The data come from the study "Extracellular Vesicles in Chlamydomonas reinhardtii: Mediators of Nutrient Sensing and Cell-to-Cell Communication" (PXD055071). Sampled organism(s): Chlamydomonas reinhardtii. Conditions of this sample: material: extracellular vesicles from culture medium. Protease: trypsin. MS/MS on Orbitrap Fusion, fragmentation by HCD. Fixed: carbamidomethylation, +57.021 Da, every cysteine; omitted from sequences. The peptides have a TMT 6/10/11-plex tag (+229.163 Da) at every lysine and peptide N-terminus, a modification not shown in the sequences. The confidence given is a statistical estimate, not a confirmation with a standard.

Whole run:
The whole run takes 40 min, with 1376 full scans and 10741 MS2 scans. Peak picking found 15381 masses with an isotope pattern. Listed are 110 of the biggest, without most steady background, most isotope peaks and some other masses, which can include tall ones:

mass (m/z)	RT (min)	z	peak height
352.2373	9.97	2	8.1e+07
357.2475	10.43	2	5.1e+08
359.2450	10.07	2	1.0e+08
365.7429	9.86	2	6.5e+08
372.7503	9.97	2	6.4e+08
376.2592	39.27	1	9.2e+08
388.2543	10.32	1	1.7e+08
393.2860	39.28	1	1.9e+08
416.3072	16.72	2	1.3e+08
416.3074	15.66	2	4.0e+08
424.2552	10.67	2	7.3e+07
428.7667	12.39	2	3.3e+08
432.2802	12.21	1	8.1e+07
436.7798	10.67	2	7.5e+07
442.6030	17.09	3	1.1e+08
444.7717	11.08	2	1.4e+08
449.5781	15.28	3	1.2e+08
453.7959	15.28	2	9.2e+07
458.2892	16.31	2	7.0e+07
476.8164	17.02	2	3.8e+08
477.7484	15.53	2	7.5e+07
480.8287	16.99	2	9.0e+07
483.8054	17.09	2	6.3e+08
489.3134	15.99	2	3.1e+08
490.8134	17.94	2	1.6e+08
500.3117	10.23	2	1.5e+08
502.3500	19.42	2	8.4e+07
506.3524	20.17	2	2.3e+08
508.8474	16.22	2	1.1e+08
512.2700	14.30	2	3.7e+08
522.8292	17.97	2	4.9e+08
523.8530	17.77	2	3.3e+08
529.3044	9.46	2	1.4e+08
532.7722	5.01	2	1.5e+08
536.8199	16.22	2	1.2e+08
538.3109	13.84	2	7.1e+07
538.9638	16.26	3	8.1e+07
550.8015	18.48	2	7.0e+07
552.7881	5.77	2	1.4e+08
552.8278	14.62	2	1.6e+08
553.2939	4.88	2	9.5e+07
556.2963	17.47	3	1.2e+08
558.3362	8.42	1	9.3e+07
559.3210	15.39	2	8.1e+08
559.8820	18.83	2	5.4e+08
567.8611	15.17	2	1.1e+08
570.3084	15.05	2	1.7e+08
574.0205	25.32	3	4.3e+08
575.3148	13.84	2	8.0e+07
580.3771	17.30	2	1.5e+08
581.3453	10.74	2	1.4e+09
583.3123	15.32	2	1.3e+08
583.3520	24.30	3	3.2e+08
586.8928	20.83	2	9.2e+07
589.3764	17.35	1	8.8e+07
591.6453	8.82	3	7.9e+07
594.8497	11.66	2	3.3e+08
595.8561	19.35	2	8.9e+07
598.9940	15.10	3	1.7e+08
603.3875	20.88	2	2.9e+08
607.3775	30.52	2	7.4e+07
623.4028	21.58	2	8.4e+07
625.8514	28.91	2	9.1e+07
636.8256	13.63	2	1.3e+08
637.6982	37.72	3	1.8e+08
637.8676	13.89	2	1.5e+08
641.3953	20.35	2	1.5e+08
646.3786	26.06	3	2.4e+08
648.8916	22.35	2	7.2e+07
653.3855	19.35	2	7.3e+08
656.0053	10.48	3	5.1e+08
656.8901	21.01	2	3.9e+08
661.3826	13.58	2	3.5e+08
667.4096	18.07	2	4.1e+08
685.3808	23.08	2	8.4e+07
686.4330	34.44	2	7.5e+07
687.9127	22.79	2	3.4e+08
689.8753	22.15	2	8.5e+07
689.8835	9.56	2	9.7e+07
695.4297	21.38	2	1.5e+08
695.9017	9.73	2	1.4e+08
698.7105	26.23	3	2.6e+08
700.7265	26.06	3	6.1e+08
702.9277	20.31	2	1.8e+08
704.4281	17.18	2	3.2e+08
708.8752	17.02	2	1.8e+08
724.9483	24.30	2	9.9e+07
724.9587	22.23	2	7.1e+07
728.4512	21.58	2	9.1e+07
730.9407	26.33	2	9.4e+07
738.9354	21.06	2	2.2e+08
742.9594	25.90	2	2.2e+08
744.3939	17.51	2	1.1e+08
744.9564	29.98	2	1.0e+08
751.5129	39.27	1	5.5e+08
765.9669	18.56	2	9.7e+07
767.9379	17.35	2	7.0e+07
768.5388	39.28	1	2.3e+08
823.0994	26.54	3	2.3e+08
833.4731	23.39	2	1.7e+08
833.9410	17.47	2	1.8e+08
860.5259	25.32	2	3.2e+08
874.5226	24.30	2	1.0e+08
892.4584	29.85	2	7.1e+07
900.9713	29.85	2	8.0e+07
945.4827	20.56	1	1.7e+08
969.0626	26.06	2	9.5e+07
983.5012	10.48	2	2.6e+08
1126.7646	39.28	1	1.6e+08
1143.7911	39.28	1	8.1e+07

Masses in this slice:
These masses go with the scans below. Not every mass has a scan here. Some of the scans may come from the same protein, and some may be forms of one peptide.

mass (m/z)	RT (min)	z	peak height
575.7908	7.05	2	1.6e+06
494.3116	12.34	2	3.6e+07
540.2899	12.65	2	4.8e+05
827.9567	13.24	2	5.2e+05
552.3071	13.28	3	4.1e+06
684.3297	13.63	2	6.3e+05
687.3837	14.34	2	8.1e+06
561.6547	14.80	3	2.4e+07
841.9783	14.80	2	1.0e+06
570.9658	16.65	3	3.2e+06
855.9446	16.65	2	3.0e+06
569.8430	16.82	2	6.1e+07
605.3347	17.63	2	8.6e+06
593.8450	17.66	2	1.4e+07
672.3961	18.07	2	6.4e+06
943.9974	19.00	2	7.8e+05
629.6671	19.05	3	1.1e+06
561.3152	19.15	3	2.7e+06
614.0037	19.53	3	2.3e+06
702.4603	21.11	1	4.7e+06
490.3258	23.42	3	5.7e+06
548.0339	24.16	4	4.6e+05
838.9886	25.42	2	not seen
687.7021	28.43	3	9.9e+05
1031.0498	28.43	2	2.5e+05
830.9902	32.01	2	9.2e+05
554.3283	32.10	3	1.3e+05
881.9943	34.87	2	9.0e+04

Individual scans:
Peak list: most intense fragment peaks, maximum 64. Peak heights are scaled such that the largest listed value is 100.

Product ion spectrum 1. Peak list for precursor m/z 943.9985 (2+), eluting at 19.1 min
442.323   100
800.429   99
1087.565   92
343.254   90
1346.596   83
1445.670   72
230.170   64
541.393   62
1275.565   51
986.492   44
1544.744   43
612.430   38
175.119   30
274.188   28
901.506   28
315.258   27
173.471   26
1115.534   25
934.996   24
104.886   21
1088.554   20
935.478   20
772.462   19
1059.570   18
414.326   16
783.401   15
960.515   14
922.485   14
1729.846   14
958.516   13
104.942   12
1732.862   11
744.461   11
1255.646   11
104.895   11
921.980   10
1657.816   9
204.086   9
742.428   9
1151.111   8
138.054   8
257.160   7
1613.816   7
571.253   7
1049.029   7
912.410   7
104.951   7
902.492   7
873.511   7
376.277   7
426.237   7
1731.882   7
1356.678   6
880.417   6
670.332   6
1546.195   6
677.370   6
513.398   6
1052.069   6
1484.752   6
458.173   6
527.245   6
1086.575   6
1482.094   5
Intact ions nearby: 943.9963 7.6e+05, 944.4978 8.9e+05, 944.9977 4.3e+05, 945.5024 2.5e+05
Proposed peptides:
  LVVACEGEPATQEVR: almost certain, 99%
Fragment ions: {"442.323": "b_2", "800.429": "y_7", "1087.565": "b_8", "343.254": "b_1", "1346.596": "y_12", "1445.670": "y_13", "230.170": "intact tag", "541.393": "b_3", "1275.565": "y_11", "986.492": "y_9", "1544.744": "y_14", "612.430": "b_4", "175.119": "y_1", "274.188": "y_2", "901.506": "b_6", "315.258": "a_1", "1115.534": "y_10", "934.996": "prec-H2O²⁺", "935.478": "prec-NH3²⁺", "772.462": "b_5", "1059.570": "a_8", "414.326": "a_2", "783.401": "y_7-NH3", "958.516": "b_7", "744.461": "a_5", "1255.646": "b_10", "257.160": "y_2-NH3", "1613.816": "b_13", "873.511": "a_6", "513.398": "a_3", "1484.752": "b_12", "527.245": "internal PATQE"}

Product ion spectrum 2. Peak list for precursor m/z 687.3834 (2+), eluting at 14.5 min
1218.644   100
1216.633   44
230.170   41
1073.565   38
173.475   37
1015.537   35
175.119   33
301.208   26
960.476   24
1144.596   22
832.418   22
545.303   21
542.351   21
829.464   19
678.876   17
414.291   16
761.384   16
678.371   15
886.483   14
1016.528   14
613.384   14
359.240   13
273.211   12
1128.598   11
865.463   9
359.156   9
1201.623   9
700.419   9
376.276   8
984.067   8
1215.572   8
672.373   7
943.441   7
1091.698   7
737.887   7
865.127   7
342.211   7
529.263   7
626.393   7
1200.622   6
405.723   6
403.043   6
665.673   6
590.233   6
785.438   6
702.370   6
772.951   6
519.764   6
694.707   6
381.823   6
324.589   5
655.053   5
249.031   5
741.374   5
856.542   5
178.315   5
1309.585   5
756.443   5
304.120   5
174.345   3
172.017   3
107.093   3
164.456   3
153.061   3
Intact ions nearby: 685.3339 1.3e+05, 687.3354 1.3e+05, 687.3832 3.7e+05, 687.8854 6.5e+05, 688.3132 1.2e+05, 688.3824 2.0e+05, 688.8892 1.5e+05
Proposed peptides:
  ALQASEGELAR: almost certain, 99%
Fragment ions: {"230.170": "intact tag", "1073.565": "y_10", "1015.537": "b_8", "175.119": "y_1", "301.208": "b_1", "960.476": "y_9", "832.418": "y_8", "545.303": "y_5", "542.351": "b_3", "829.464": "b_6", "678.876": "prec-NH3²⁺", "414.291": "b_2", "761.384": "y_7", "678.371": "prec-H2O²⁺", "886.483": "b_7", "613.384": "b_4", "359.240": "y_3", "273.211": "a_1", "1128.598": "b_9", "700.419": "b_5", "943.441": "y_9-NH3", "342.211": "y_3-NH3"}

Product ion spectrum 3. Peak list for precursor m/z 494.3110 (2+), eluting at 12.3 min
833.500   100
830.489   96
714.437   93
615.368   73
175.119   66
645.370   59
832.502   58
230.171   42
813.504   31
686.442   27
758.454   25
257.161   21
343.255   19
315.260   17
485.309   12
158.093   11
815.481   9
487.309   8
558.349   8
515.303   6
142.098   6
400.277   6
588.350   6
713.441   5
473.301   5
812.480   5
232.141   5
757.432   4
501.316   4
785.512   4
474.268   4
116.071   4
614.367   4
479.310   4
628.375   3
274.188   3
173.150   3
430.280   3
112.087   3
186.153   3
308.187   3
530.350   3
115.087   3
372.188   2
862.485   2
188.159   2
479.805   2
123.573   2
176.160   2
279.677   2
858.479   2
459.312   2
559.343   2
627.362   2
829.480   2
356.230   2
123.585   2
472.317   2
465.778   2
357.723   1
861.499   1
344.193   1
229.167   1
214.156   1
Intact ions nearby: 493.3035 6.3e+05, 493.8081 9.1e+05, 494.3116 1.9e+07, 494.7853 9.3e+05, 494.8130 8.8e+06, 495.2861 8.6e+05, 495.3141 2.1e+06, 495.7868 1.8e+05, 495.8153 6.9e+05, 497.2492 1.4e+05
Proposed peptides:
  IGSAGVVR: almost certain, 99%
Fragment ions: {"714.437": "b_6", "615.368": "b_5", "175.119": "y_1", "645.370": "y_7", "230.171": "intact tag", "813.504": "b_7", "686.442": "a_6", "257.161": "y_2-NH3", "343.255": "b_1", "315.260": "a_1", "485.309": "prec-H2O²⁺", "158.093": "y_1-NH3", "487.309": "b_3", "558.349": "b_4", "400.277": "b_2", "588.350": "y_6", "501.316": "y_5", "785.512": "a_7", "274.188": "y_2", "430.280": "y_4", "112.087": "Imm-R-NH3", "530.350": "a_4", "459.312": "a_3", "627.362": "y_7-H2O", "356.230": "y_3-NH3"}

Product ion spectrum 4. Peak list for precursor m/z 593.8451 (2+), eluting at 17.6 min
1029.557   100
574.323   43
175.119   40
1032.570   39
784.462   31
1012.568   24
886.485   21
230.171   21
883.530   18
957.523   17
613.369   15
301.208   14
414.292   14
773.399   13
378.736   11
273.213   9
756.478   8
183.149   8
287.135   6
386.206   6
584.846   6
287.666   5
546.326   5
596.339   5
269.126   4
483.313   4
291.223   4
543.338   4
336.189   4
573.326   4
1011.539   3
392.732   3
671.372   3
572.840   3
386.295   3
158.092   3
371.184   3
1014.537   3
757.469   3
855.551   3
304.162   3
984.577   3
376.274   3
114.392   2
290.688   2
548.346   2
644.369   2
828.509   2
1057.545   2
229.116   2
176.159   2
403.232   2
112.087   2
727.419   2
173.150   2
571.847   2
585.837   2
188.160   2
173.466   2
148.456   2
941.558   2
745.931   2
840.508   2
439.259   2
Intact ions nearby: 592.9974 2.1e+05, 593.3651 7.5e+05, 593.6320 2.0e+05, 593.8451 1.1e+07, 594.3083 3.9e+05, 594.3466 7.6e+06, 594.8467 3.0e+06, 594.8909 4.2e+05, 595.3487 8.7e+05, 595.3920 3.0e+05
Proposed peptides:
  ALCPIVER: almost certain, 99%
Fragment ions: {"574.323": "b_3", "175.119": "y_1", "784.462": "b_5", "1012.568": "b_7", "886.485": "y_7", "230.171": "intact tag", "883.530": "b_6", "613.369": "y_5", "301.208": "b_1", "414.292": "b_2", "773.399": "y_6", "273.213": "a_1", "287.135": "y_2-NH3", "386.206": "y_3-NH3", "584.846": "prec-H2O²⁺", "546.326": "a_3", "596.339": "y_5-NH3", "671.372": "b_4", "386.295": "a_2", "158.092": "y_1-NH3", "304.162": "y_2", "984.577": "a_7", "403.232": "y_3", "112.087": "Imm-R-NH3", "439.259": "internal PIVE"}

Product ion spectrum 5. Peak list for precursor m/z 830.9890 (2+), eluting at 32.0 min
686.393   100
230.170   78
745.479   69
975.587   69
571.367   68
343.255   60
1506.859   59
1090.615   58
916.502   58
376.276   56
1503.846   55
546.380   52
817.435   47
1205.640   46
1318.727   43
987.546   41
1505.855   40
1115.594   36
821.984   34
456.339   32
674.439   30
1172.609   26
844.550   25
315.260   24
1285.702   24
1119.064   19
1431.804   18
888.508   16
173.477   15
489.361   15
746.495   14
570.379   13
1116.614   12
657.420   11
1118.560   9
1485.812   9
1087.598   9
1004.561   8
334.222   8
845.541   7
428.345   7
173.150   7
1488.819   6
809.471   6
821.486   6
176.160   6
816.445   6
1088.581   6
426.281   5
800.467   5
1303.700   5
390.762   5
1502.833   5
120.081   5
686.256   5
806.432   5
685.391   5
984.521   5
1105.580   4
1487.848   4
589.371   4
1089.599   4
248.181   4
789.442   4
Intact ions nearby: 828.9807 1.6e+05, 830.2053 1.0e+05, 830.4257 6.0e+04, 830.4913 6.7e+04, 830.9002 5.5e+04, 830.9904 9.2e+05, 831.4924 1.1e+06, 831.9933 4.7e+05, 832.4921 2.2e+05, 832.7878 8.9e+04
Proposed peptides:
  LIDDMVAQGLK: almost certain, 99%
Fragment ions: {"686.393": "b_4", "230.170": "intact tag", "745.479": "y_5", "975.587": "y_7", "571.367": "b_3", "343.255": "b_1", "1090.615": "y_8", "916.502": "b_6", "376.276": "y_1", "546.380": "y_3", "817.435": "b_5", "1205.640": "y_9", "1318.727": "y_10", "987.546": "b_7", "1115.594": "b_8", "821.984": "prec-H2O²⁺", "456.339": "b_2", "674.439": "y_4", "1172.609": "b_9", "844.550": "y_6", "315.260": "a_1", "1285.702": "b_10", "888.508": "a_6", "489.361": "y_2", "657.420": "y_4-NH3", "1087.598": "a_8", "428.345": "a_2", "789.442": "a_5"}

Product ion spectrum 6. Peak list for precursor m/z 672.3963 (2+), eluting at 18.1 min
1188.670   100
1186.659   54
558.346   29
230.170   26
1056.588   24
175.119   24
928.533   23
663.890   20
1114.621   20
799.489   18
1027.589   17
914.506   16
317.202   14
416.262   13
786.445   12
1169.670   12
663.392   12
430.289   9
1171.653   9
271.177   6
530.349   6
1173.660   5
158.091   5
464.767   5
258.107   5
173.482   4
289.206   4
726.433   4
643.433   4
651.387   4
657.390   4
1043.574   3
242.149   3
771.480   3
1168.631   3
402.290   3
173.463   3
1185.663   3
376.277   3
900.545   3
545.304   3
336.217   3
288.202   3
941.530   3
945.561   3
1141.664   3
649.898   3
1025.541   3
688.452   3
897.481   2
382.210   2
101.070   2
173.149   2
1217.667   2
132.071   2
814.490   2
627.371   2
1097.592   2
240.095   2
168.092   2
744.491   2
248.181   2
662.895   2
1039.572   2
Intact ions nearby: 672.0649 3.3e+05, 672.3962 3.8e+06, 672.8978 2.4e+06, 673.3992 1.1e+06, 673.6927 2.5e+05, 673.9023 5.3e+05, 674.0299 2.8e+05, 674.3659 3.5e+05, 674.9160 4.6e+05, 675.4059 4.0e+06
Proposed peptides:
  SLQLQEQIR: almost certain, 99%
Fragment ions: {"558.346": "b_3", "230.170": "intact tag", "1056.588": "b_7", "175.119": "y_1", "928.533": "b_6", "799.489": "b_5", "1027.589": "y_8", "914.506": "y_7", "317.202": "b_1", "416.262": "y_3", "786.445": "y_6", "1169.670": "b_8", "663.392": "prec-H2O²⁺", "430.289": "b_2", "271.177": "y_2-NH3", "530.349": "a_3", "158.091": "y_1-NH3", "258.107": "internal QE", "289.206": "a_1", "242.149": "internal LQ", "402.290": "a_2", "545.304": "y_4", "288.202": "y_2", "897.481": "y_7-NH3", "101.070": "Imm-Q"}

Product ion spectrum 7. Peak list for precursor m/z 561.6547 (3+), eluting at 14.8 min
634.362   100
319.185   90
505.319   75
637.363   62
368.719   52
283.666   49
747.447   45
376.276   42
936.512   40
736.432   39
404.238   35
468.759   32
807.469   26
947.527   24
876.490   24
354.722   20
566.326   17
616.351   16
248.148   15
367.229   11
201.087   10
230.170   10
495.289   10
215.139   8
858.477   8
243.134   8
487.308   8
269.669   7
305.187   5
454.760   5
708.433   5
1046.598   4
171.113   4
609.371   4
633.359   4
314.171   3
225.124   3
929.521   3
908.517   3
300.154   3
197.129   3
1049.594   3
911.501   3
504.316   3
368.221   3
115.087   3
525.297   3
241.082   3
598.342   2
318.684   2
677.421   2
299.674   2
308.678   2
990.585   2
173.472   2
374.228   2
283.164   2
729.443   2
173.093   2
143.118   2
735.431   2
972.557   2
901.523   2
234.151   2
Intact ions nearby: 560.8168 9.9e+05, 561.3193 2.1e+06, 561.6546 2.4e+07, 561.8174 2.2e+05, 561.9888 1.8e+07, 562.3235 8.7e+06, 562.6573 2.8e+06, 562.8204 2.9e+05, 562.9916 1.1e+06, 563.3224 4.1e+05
Proposed peptides:
  HQAAVAELEEK: almost certain, 99%
Fragment ions: {"634.362": "y_3", "319.185": "b_4²⁺", "505.319": "y_2", "637.363": "b_4", "368.719": "b_5²⁺", "283.666": "b_3²⁺", "747.447": "y_4", "376.276": "y_1", "936.512": "b_7", "736.432": "b_5", "404.238": "b_6²⁺", "468.759": "b_7²⁺", "807.469": "b_6", "947.527": "y_6", "876.490": "y_5", "566.326": "b_3", "616.351": "y_3-H2O", "248.148": "b_2²⁺", "367.229": "b_1", "201.087": "internal AE", "230.170": "intact tag", "495.289": "b_2", "215.139": "internal EL-CO", "858.477": "y_5-H2O", "243.134": "internal EL", "487.308": "y_2-H2O", "708.433": "a_5", "1046.598": "y_7", "171.113": "internal AV", "609.371": "a_4", "314.171": "internal AEL", "225.124": "internal EL-H2O", "929.521": "y_6-H2O", "908.517": "a_7", "300.154": "internal VAE", "1049.594": "b_8", "525.297": "b_8²⁺", "308.678": "y_3-H2O²⁺", "374.228": "y_4²⁺", "729.443": "y_4-H2O", "173.093": "internal AE-CO", "143.118": "internal AV-CO"}

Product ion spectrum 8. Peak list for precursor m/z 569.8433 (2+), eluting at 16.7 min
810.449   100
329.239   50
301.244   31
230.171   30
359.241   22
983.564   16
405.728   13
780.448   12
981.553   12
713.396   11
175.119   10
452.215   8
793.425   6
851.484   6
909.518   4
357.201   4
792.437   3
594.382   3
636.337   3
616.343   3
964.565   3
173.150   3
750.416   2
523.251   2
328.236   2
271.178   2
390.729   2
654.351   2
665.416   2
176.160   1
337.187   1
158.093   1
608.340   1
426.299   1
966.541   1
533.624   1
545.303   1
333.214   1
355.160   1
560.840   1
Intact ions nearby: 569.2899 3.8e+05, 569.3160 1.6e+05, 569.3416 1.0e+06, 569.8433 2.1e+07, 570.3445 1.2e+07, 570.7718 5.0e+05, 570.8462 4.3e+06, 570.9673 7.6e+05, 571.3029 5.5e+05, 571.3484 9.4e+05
Proposed peptides:
  VPPAADALR: almost certain, 99%
Fragment ions: {"810.449": "y_8", "329.239": "b_1", "301.244": "a_1", "230.171": "intact tag", "359.241": "y_3", "405.728": "y_8²⁺", "780.448": "b_6", "713.396": "y_7", "175.119": "y_1", "452.215": "internal PPAAD", "793.425": "y_8-NH3", "851.484": "b_7", "357.201": "y_7²⁺", "792.437": "y_8-H2O", "594.382": "b_4", "616.343": "y_6", "964.565": "b_8", "523.251": "internal PPAADA", "271.178": "y_2-NH3", "665.416": "b_5", "337.187": "internal PPAA", "158.093": "y_1-NH3", "545.303": "y_5", "355.160": "internal PAAD", "560.840": "prec-H2O²⁺"}

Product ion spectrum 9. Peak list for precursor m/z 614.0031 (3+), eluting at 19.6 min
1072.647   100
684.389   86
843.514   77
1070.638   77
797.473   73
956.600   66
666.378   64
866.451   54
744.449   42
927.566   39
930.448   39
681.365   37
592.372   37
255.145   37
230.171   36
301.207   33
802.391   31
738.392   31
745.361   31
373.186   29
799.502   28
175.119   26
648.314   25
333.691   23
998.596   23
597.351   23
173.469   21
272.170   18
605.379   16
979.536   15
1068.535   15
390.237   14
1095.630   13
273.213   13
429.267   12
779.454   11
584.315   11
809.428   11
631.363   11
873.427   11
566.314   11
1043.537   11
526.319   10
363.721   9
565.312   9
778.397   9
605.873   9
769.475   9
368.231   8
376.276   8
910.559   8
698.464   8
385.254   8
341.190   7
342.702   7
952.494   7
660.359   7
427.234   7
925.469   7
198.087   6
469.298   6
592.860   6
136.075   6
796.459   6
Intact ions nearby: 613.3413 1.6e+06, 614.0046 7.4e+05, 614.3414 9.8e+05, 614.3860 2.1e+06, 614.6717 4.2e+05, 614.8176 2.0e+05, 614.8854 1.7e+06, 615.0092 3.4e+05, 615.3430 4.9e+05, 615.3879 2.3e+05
Proposed peptides:
  APAGASIIGAGPPGTAM[+15.9949]R: almost certain, 99%
Fragment ions: {"684.389": "b_6", "797.473": "b_7", "666.378": "b_6-H2O", "866.451": "y_10-CH4SO", "930.448": "y_10", "681.365": "y_7-CH4SO", "230.171": "intact tag", "301.207": "b_1", "802.391": "y_8", "738.392": "y_8-CH4SO", "745.361": "y_7", "373.186": "y_7²⁺", "175.119": "y_1", "648.314": "y_6", "597.351": "b_5", "979.536": "y_11-CH4SO", "1095.630": "b_11", "273.213": "a_1", "779.454": "b_7-H2O", "584.315": "y_6-CH4SO", "809.428": "y_9-CH4SO", "873.427": "y_9", "1043.537": "y_11", "526.319": "b_4", "769.475": "a_7", "910.559": "b_8", "341.190": "y_7-CH4SO²⁺", "469.298": "b_3"}

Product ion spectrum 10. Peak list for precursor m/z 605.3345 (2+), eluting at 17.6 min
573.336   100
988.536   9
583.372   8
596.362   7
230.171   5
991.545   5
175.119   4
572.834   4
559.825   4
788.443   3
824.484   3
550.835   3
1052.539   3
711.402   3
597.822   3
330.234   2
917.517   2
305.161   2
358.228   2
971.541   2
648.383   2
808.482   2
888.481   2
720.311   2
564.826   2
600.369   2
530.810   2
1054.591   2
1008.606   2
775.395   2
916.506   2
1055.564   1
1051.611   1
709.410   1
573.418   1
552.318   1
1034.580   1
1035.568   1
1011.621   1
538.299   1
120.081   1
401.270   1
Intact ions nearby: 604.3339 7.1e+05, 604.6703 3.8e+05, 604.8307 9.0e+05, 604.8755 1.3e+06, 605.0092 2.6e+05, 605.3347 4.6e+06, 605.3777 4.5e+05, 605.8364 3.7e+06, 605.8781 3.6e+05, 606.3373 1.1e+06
Proposed peptides:
  QGM[+15.9949]GVGLFR: highly likely, 90%
Fragment ions: {"573.336": "prec-CH4SO²⁺", "230.171": "intact tag", "175.119": "y_1", "788.443": "y_8-CH4SO", "824.484": "b_7-CH4SO", "711.402": "b_6-CH4SO", "330.234": "a_1", "305.161": "y_2-NH3", "358.228": "b_1", "648.383": "y_6", "888.481": "b_7", "775.395": "b_6", "120.081": "Imm-F"}

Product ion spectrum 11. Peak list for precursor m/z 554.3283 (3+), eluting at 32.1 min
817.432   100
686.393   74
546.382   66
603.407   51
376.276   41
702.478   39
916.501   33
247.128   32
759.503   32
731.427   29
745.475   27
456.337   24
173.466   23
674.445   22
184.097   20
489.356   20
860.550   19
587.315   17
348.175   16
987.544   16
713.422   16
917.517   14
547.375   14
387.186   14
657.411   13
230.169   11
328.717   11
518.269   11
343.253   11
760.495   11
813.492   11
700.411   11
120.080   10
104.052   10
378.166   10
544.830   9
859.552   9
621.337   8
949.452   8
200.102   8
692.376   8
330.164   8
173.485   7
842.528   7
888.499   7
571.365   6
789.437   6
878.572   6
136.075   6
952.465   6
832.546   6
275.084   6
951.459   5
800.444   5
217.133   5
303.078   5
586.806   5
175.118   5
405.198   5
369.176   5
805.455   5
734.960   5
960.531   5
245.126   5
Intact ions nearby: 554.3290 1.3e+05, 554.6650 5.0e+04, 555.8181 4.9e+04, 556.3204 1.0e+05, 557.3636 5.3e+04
The same neutral mass as scan 5, in a different charge state and at about the same time. Recurring here: that scan's b_5, b_6, b_7, y_1, y_2, y_3, y_4 and y_5.
Proposed peptides:
  LIDDMVAQGLK: almost certain, 99%
Fragment ions: {"817.432": "b_5", "686.393": "b_4", "546.382": "y_3", "376.276": "y_1", "916.501": "b_6", "745.475": "y_5", "456.337": "b_2", "674.445": "y_4", "489.356": "y_2", "987.544": "b_7", "657.411": "y_4-NH3", "230.169": "intact tag", "343.253": "b_1", "104.052": "Imm-M", "200.102": "internal AQ", "571.365": "b_3", "789.437": "a_5"}

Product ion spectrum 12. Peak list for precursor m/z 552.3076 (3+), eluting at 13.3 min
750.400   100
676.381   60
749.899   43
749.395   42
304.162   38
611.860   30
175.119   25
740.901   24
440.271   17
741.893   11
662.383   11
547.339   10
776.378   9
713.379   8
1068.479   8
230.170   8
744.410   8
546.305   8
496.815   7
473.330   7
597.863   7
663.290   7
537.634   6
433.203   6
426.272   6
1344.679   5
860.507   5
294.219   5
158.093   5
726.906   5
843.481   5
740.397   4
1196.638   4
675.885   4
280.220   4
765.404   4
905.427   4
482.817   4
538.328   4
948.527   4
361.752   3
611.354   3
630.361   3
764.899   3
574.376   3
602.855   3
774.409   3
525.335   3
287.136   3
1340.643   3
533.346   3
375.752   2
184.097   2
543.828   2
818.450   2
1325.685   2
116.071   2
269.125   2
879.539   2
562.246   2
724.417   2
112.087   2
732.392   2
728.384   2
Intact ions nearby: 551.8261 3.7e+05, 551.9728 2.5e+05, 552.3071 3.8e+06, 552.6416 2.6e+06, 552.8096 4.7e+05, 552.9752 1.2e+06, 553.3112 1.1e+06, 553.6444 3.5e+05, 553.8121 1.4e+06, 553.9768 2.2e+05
Proposed peptides:
  KYELTEEER: almost certain, 99%
Fragment ions: {"676.381": "b_7²⁺", "304.162": "y_2", "611.860": "b_6²⁺", "175.119": "y_1", "740.901": "b_8²⁺", "440.271": "b_3²⁺", "547.339": "b_5²⁺", "776.378": "y_6", "1068.479": "y_8", "230.170": "intact tag", "546.305": "prec-H2O³⁺", "496.815": "b_4²⁺", "663.290": "y_5", "433.203": "y_3", "294.219": "b_1²⁺", "158.093": "y_1-NH3", "905.427": "y_7", "538.328": "b_5-H2O²⁺", "602.855": "b_6-H2O²⁺", "287.136": "y_2-NH3", "375.752": "b_2²⁺", "879.539": "b_3", "562.246": "y_4", "112.087": "Imm-R-NH3", "732.392": "b_8-NH3²⁺"}

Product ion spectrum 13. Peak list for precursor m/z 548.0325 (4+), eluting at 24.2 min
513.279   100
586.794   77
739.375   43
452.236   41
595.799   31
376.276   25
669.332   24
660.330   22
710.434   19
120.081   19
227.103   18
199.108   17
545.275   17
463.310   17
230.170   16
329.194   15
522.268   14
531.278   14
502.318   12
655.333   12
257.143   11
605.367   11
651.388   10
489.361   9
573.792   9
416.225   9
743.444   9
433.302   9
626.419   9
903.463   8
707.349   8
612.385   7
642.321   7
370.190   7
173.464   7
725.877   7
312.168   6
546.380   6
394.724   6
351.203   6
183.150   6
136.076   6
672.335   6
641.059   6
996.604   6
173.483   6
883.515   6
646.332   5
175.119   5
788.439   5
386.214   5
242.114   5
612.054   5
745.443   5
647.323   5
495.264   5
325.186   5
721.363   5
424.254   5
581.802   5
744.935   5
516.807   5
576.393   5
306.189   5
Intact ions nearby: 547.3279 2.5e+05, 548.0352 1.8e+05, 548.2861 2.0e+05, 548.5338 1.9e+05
Proposed peptides:
  HGGGLHDWTFLPEPSPGR: almost certain, 99%
Fragment ions: {"513.279": "y_5", "586.794": "b_9-H2O²⁺", "739.375": "y_7", "452.236": "b_7²⁺", "595.799": "b_9²⁺", "669.332": "b_10²⁺", "660.330": "b_10-H2O²⁺", "120.081": "Imm-F", "227.103": "internal PE", "199.108": "internal PE-CO", "545.275": "b_8²⁺", "230.170": "intact tag", "329.194": "y_3", "257.143": "y_5²⁺", "416.225": "y_4", "903.463": "b_7", "642.321": "y_6", "370.190": "y_7²⁺", "725.877": "b_11²⁺", "312.168": "y_3-NH3", "394.724": "b_6²⁺", "672.335": "b_17³⁺", "175.119": "y_1", "788.439": "b_6", "242.114": "internal SPG", "495.264": "y_5-H2O", "721.363": "y_7-H2O", "424.254": "b_2"}

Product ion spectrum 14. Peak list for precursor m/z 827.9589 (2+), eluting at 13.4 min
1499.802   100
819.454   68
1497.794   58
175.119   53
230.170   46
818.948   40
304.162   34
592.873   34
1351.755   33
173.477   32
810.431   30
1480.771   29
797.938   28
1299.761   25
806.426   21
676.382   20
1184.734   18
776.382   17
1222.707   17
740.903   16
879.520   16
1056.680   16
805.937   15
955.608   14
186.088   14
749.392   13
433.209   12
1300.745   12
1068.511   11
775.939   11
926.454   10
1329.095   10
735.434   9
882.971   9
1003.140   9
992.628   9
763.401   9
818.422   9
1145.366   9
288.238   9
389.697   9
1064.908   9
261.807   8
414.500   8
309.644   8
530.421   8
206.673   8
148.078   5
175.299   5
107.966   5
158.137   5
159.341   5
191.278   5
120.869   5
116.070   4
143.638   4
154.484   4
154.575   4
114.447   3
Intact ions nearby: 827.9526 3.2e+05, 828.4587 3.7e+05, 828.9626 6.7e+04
The same neutral mass as scan 12, in a different charge state and at about the same time. The peaks in common include that scan's b_7²⁺, b_8²⁺, y_1, y_2, y_3 and y_6.
Proposed peptides:
  KYELTEEER: highly likely, 95%
Fragment ions: {"819.454": "prec-NH3²⁺", "175.119": "y_1", "230.170": "intact tag", "818.948": "prec-H2O²⁺", "304.162": "y_2", "1351.755": "b_7", "676.382": "b_7²⁺", "776.382": "y_6", "1222.707": "b_6", "740.903": "b_8²⁺", "433.209": "y_3", "992.628": "b_4"}

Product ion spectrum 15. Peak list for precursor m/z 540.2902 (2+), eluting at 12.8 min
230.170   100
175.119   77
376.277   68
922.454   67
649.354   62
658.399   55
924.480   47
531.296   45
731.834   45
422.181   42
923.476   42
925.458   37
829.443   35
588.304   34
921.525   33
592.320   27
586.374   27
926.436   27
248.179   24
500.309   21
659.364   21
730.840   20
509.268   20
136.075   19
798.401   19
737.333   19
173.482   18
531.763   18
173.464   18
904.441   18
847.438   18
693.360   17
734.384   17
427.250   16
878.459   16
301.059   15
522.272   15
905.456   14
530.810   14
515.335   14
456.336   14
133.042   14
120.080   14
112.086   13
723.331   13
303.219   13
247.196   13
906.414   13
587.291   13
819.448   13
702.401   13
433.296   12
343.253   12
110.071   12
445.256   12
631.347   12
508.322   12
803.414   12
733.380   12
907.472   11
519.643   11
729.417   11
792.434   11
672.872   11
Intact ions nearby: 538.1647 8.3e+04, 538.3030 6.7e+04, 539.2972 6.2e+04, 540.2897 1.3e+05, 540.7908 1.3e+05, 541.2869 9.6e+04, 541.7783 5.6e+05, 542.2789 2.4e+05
Proposed peptides: unassigned

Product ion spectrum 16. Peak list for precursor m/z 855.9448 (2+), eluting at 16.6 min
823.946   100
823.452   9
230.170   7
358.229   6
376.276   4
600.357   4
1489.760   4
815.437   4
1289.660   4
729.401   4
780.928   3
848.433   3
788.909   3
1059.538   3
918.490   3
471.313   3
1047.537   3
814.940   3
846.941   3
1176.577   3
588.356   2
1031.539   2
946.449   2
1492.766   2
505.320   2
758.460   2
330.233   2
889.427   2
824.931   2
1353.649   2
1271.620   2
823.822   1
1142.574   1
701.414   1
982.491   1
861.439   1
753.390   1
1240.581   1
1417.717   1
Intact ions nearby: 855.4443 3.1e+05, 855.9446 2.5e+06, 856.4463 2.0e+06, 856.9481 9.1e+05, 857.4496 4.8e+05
Proposed peptides:
  QLEECGLM[+15.9949]EK: almost certain, 99%
Fragment ions: {"823.946": "prec-CH4SO²⁺", "230.170": "intact tag", "358.229": "b_1", "376.276": "y_1", "600.357": "b_3", "1289.660": "y_9-CH4SO", "729.401": "b_4", "1059.538": "b_7", "918.490": "y_6-CH4SO", "471.313": "b_2", "1047.537": "y_7-CH4SO", "846.941": "prec-H2O²⁺", "1176.577": "y_8-CH4SO", "588.356": "y_3-CH4SO", "1031.539": "a_7", "946.449": "b_6", "505.320": "y_2", "758.460": "y_5-CH4SO", "330.233": "a_1", "889.427": "b_5", "1353.649": "y_9", "1271.620": "b_9-CH4SO", "1142.574": "b_8-CH4SO", "982.491": "y_6", "861.439": "a_5", "1240.581": "y_8"}

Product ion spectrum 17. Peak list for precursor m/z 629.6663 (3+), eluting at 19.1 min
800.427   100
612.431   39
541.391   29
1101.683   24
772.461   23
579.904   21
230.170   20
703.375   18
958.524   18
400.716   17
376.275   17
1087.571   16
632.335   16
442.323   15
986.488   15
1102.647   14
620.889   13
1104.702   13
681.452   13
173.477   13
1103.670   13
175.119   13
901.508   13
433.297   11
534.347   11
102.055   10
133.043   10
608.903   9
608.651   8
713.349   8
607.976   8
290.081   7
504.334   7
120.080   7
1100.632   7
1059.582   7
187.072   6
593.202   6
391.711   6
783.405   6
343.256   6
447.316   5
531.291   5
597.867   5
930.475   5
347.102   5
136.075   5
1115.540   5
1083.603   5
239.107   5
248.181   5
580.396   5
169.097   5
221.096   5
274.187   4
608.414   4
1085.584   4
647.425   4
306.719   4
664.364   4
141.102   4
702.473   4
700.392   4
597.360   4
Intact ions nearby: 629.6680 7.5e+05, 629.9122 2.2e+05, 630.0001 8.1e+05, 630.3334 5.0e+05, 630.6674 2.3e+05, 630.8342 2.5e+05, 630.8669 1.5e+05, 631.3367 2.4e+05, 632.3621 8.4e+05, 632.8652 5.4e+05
The same neutral mass as scan 1, in a different charge state and at about the same time. The peaks in common include scan 1's b_6, b_7, b_8, y_1, y_2, y_7, y_9 and y_10.
Proposed peptides:
  LVVACEGEPATQEVR: almost certain, 99%
Fragment ions: {"800.427": "y_7", "612.431": "b_4", "541.391": "b_3", "772.461": "b_5", "230.170": "intact tag", "703.375": "y_6", "958.524": "b_7", "400.716": "y_7²⁺", "1087.571": "b_8", "632.335": "y_5", "442.323": "b_2", "986.488": "y_9", "175.119": "y_1", "901.508": "b_6", "102.055": "Imm-E", "133.043": "Imm-C(cam)", "290.081": "internal CE", "187.072": "internal EG", "391.711": "y_7-H2O²⁺", "783.405": "y_7-NH3", "343.256": "b_1", "531.291": "y_4", "347.102": "internal CEG", "1115.540": "y_10", "169.097": "internal PA", "274.187": "y_2", "141.102": "internal PA-CO"}

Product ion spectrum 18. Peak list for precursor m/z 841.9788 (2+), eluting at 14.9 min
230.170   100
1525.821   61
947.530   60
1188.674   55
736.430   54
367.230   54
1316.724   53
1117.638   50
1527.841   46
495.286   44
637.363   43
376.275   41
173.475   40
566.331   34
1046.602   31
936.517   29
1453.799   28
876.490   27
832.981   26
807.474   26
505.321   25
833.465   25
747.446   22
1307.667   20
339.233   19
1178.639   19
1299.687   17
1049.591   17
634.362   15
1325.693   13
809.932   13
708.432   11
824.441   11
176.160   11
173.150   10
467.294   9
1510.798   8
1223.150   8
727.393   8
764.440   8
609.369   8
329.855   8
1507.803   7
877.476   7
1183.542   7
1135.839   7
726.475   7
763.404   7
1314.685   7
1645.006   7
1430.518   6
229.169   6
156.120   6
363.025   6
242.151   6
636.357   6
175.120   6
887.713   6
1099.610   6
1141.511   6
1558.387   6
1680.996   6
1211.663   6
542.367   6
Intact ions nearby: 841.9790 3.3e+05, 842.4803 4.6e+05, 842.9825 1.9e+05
The same neutral mass as scan 7, in a different charge state and at about the same time. Recurring here: that scan's b_8, y_1, y_2, y_3, y_4, y_5, y_6 and y_7.
Proposed peptides:
  HQAAVAELEEK: almost certain, 99%
Fragment ions: {"230.170": "intact tag", "947.530": "y_6", "1188.674": "y_9", "736.430": "b_5", "367.230": "b_1", "1316.724": "y_10", "1117.638": "y_8", "495.286": "b_2", "637.363": "b_4", "376.275": "y_1", "566.331": "b_3", "1046.602": "y_7", "936.517": "b_7", "876.490": "y_5", "832.981": "prec-H2O²⁺", "807.474": "b_6", "505.321": "y_2", "833.465": "prec-NH3²⁺", "747.446": "y_4", "1307.667": "b_10", "339.233": "a_1", "1178.639": "b_9", "1299.687": "y_10-NH3", "1049.591": "b_8", "634.362": "y_3", "708.432": "a_5", "467.294": "a_2", "609.369": "a_4", "242.151": "internal AAV", "1099.610": "y_8-H2O"}

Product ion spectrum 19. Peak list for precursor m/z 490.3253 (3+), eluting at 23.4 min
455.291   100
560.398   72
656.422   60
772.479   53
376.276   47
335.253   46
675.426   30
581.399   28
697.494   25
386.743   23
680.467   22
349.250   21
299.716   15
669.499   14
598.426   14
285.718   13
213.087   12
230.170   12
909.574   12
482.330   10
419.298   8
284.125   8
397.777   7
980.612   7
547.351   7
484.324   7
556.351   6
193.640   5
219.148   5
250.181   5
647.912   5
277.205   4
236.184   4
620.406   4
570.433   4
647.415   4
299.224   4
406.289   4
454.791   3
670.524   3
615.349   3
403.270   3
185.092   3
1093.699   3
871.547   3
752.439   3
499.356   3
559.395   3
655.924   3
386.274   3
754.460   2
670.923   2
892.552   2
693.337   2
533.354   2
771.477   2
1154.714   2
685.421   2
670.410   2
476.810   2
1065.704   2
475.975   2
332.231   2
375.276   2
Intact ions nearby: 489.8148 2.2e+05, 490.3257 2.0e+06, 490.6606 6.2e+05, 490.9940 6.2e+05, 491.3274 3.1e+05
Proposed peptides:
  RLVVPDALK: almost certain, 99%
Fragment ions: {"455.291": "b_6²⁺", "560.398": "y_3", "772.479": "y_5", "376.276": "y_1", "675.426": "y_4", "581.399": "b_3-NH3", "697.494": "b_4", "386.743": "y_5²⁺", "680.467": "b_4-NH3", "349.250": "b_4²⁺", "299.716": "b_3²⁺", "669.499": "a_4", "598.426": "b_3", "213.087": "internal PD", "230.170": "intact tag", "909.574": "b_6", "482.330": "b_2-NH3", "284.125": "internal PDA", "397.777": "b_5²⁺", "980.612": "b_7", "547.351": "b_8²⁺", "484.324": "prec-H2O³⁺", "193.640": "b_1²⁺", "250.181": "b_2²⁺", "570.433": "a_3", "185.092": "internal PD-CO", "1093.699": "b_8", "871.547": "y_6", "499.356": "b_2", "386.274": "b_1", "892.552": "b_6-NH3", "533.354": "y_8-H2O²⁺", "476.810": "y_7-H2O²⁺", "1065.704": "a_8"}

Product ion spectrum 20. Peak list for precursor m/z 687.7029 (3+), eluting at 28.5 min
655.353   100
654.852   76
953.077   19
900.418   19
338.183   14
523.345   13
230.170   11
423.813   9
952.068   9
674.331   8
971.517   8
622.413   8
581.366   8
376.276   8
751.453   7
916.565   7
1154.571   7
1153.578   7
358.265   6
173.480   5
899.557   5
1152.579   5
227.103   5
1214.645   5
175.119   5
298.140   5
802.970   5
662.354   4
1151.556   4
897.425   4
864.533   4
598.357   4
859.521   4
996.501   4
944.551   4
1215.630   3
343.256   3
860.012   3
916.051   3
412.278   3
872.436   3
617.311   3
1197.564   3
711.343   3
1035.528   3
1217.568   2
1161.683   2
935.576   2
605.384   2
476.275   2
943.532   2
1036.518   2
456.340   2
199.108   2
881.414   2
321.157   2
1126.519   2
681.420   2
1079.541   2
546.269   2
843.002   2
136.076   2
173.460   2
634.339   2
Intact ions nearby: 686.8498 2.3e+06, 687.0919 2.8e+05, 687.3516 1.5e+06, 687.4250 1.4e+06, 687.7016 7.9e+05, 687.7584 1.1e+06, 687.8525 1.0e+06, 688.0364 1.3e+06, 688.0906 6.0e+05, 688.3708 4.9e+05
Proposed peptides:
  SDNAGPEPEALEVFK: almost certain, 99%
Fragment ions: {"900.418": "b_7", "523.345": "y_2", "230.170": "intact tag", "674.331": "b_5", "622.413": "y_3", "376.276": "y_1", "751.453": "y_4", "358.265": "y_1-H2O", "864.533": "y_5", "872.436": "a_7", "617.311": "b_4", "1197.564": "b_10", "1161.683": "y_8", "935.576": "y_6", "605.384": "y_3-NH3", "1126.519": "b_9", "546.269": "b_3"}

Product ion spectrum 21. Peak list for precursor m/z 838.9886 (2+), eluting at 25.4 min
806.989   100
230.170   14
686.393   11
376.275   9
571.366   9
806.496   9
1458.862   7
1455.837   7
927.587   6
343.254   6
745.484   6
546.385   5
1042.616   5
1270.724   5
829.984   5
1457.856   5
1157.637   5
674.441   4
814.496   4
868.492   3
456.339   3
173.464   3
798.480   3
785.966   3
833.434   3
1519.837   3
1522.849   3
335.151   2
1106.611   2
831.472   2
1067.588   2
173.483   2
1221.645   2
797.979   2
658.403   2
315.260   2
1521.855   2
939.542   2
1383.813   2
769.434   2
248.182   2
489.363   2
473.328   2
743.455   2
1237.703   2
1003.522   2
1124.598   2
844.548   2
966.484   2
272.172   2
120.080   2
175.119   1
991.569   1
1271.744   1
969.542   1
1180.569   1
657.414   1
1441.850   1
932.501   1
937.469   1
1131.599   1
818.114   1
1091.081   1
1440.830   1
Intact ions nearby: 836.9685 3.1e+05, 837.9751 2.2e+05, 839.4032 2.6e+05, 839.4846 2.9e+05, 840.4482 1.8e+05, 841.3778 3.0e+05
Against scan 5, the neutral mass is about 16.00 Da heavier. Shared peaks include scan 5's b_3, b_4, y_1, y_2, y_3, y_4, y_5 and y_6. Shifted by that mass: that scan's b_5 to 833.434, b_6 to 932.501, b_8 to 1131.599, y_7 to 991.569, y_8 to 1106.611.
Proposed peptides:
  LIDDM[+15.9949]VAQGLK: almost certain, 99%
Fragment ions: {"806.989": "prec-CH4SO²⁺", "230.170": "intact tag", "686.393": "b_4", "376.275": "y_1", "571.366": "b_3", "927.587": "y_7-CH4SO", "343.254": "b_1", "745.484": "y_5", "546.385": "y_3", "1042.616": "y_8-CH4SO", "1270.724": "y_10-CH4SO", "829.984": "prec-H2O²⁺", "1157.637": "y_9-CH4SO", "674.441": "y_4", "456.339": "b_2", "833.434": "b_5", "1106.611": "y_8", "1221.645": "y_9", "658.403": "a_4", "315.260": "a_1", "939.542": "b_7-CH4SO", "769.434": "b_5-CH4SO", "489.363": "y_2", "1237.703": "b_10-CH4SO", "1003.522": "b_7", "844.548": "y_6", "991.569": "y_7", "657.414": "y_4-NH3", "932.501": "b_6", "1131.599": "b_8"}

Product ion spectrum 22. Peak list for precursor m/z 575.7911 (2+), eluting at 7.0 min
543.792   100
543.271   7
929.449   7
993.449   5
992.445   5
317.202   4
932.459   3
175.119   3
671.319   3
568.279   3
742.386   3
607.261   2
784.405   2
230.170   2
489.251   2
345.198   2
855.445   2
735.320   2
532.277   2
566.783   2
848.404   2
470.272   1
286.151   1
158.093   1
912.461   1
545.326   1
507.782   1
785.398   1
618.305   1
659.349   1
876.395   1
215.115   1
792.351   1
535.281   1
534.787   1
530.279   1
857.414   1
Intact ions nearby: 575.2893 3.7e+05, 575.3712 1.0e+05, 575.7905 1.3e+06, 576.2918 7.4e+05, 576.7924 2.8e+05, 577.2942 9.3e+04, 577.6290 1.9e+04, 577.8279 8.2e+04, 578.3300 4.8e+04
Proposed peptides:
  DM[+15.9949]DQIAGR: highly likely, 90%
Fragment ions: {"543.792": "prec-CH4SO²⁺", "317.202": "a_1", "175.119": "y_1", "671.319": "b_4-CH4SO", "742.386": "y_7-CH4SO", "607.261": "b_3", "784.405": "b_5-CH4SO", "230.170": "intact tag", "345.198": "b_1", "855.445": "b_6-CH4SO", "735.320": "b_4", "566.783": "prec-H2O²⁺", "848.404": "b_5", "286.151": "y_3-NH3", "158.093": "y_1-NH3", "912.461": "b_7-CH4SO", "659.349": "y_6", "215.115": "y_2-NH3"}

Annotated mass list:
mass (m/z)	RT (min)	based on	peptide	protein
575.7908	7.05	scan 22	DM[+15.9949]DQIAGR	Small ribosomal subunit protein eS19 (A8I403)
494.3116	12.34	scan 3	IGSAGVVR	Small ribosomal subunit protein uS7 domain-containing protein (A0A2K3DQA6)
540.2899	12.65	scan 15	no label	-
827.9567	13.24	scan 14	KYELTEEER	IFT74
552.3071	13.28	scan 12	KYELTEEER	IFT74
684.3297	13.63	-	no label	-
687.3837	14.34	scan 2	ALQASEGELAR	IFT74
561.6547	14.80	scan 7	HQAAVAELEEK	60S ribosomal protein L13a (A0A2K3D4X3)
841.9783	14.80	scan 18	HQAAVAELEEK	60S ribosomal protein L13a (A0A2K3D4X3)
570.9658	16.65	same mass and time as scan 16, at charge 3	QLEECGLM[+15.9949]EK	Small ribosomal subunit protein eS19 (A8I403)
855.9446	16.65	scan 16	QLEECGLM[+15.9949]EK	Small ribosomal subunit protein eS19 (A8I403)
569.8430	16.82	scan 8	VPPAADALR	Uncharacterized protein (A0A2K3DL28)
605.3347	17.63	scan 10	QGM[+15.9949]GVGLFR	Small ribosomal subunit protein eS19 (A8I403)
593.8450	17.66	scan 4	ALCPIVER	Small ribosomal subunit protein uS7 domain-containing protein (A0A2K3DQA6)
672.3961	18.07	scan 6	SLQLQEQIR	IFT74
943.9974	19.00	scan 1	LVVACEGEPATQEVR	Choice-of-anchor I domain-containing protein (A8JGF3)
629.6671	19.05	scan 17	LVVACEGEPATQEVR	Choice-of-anchor I domain-containing protein (A8JGF3)
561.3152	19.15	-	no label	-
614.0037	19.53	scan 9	APAGASIIGAGPPGTAM[+15.9949]R	IFT74
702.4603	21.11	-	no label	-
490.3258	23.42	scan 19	RLVVPDALK	60S ribosomal protein L13a (A0A2K3D4X3)
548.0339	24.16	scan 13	HGGGLHDWTFLPEPSPGR	Uncharacterized protein (A0A2K3DL28)
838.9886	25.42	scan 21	LIDDM[+15.9949]VAQGLK	Isocitrate dehydrogenase [NADP] (A0A2K3DTT8)
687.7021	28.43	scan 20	SDNAGPEPEALEVFK	Choice-of-anchor I domain-containing protein (A8JGF3)
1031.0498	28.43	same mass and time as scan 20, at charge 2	SDNAGPEPEALEVFK	Choice-of-anchor I domain-containing protein (A8JGF3)
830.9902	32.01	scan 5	LIDDMVAQGLK	Isocitrate dehydrogenase [NADP] (A0A2K3DTT8)
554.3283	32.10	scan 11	LIDDMVAQGLK	Isocitrate dehydrogenase [NADP] (A0A2K3DTT8)
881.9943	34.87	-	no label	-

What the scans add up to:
- Scans 1, 17 and 20: 2 peptides of Choice-of-anchor I domain-containing protein (CHLRE_08g359300v5, A8JGF3). These scans cover residues 182-196 and 489-503 of its 594 residues.
- Scans 2, 6, 9, 12 and 14: 4 peptides of Intraflagellar transport protein 74 (IFT74, Q6RCE1). These scans cover residues 47-64, 299-309, 316-324 and 330-338 of its 641 residues.
- Scans 3 and 4: 2 peptides of Small ribosomal subunit protein uS7 domain-containing protein (CHLRE_06g290950v5, A0A2K3DQA6). These scans cover residues 53-60 and 117-124 of its 193 residues.
- Scans 7, 18 and 19: 2 peptides of 60S ribosomal protein L13a (CHLRE_12g532550v5, A0A2K3D4X3). These scans cover residues 103-111 and 135-145 of its 173 residues.
- Scans 8 and 13: 2 peptides of Uncharacterized protein (CHLRE_07g346950v5, A0A2K3DL28). These scans cover residues 3-20 and 155-163 of its 237 residues.
- Scans 10, 16 and 22: 3 peptides of Small ribosomal subunit protein eS19 (CHLRE_02g106600v5, A8I403). These scans cover residues 71-79, 110-119 and 134-141 of its 150 residues.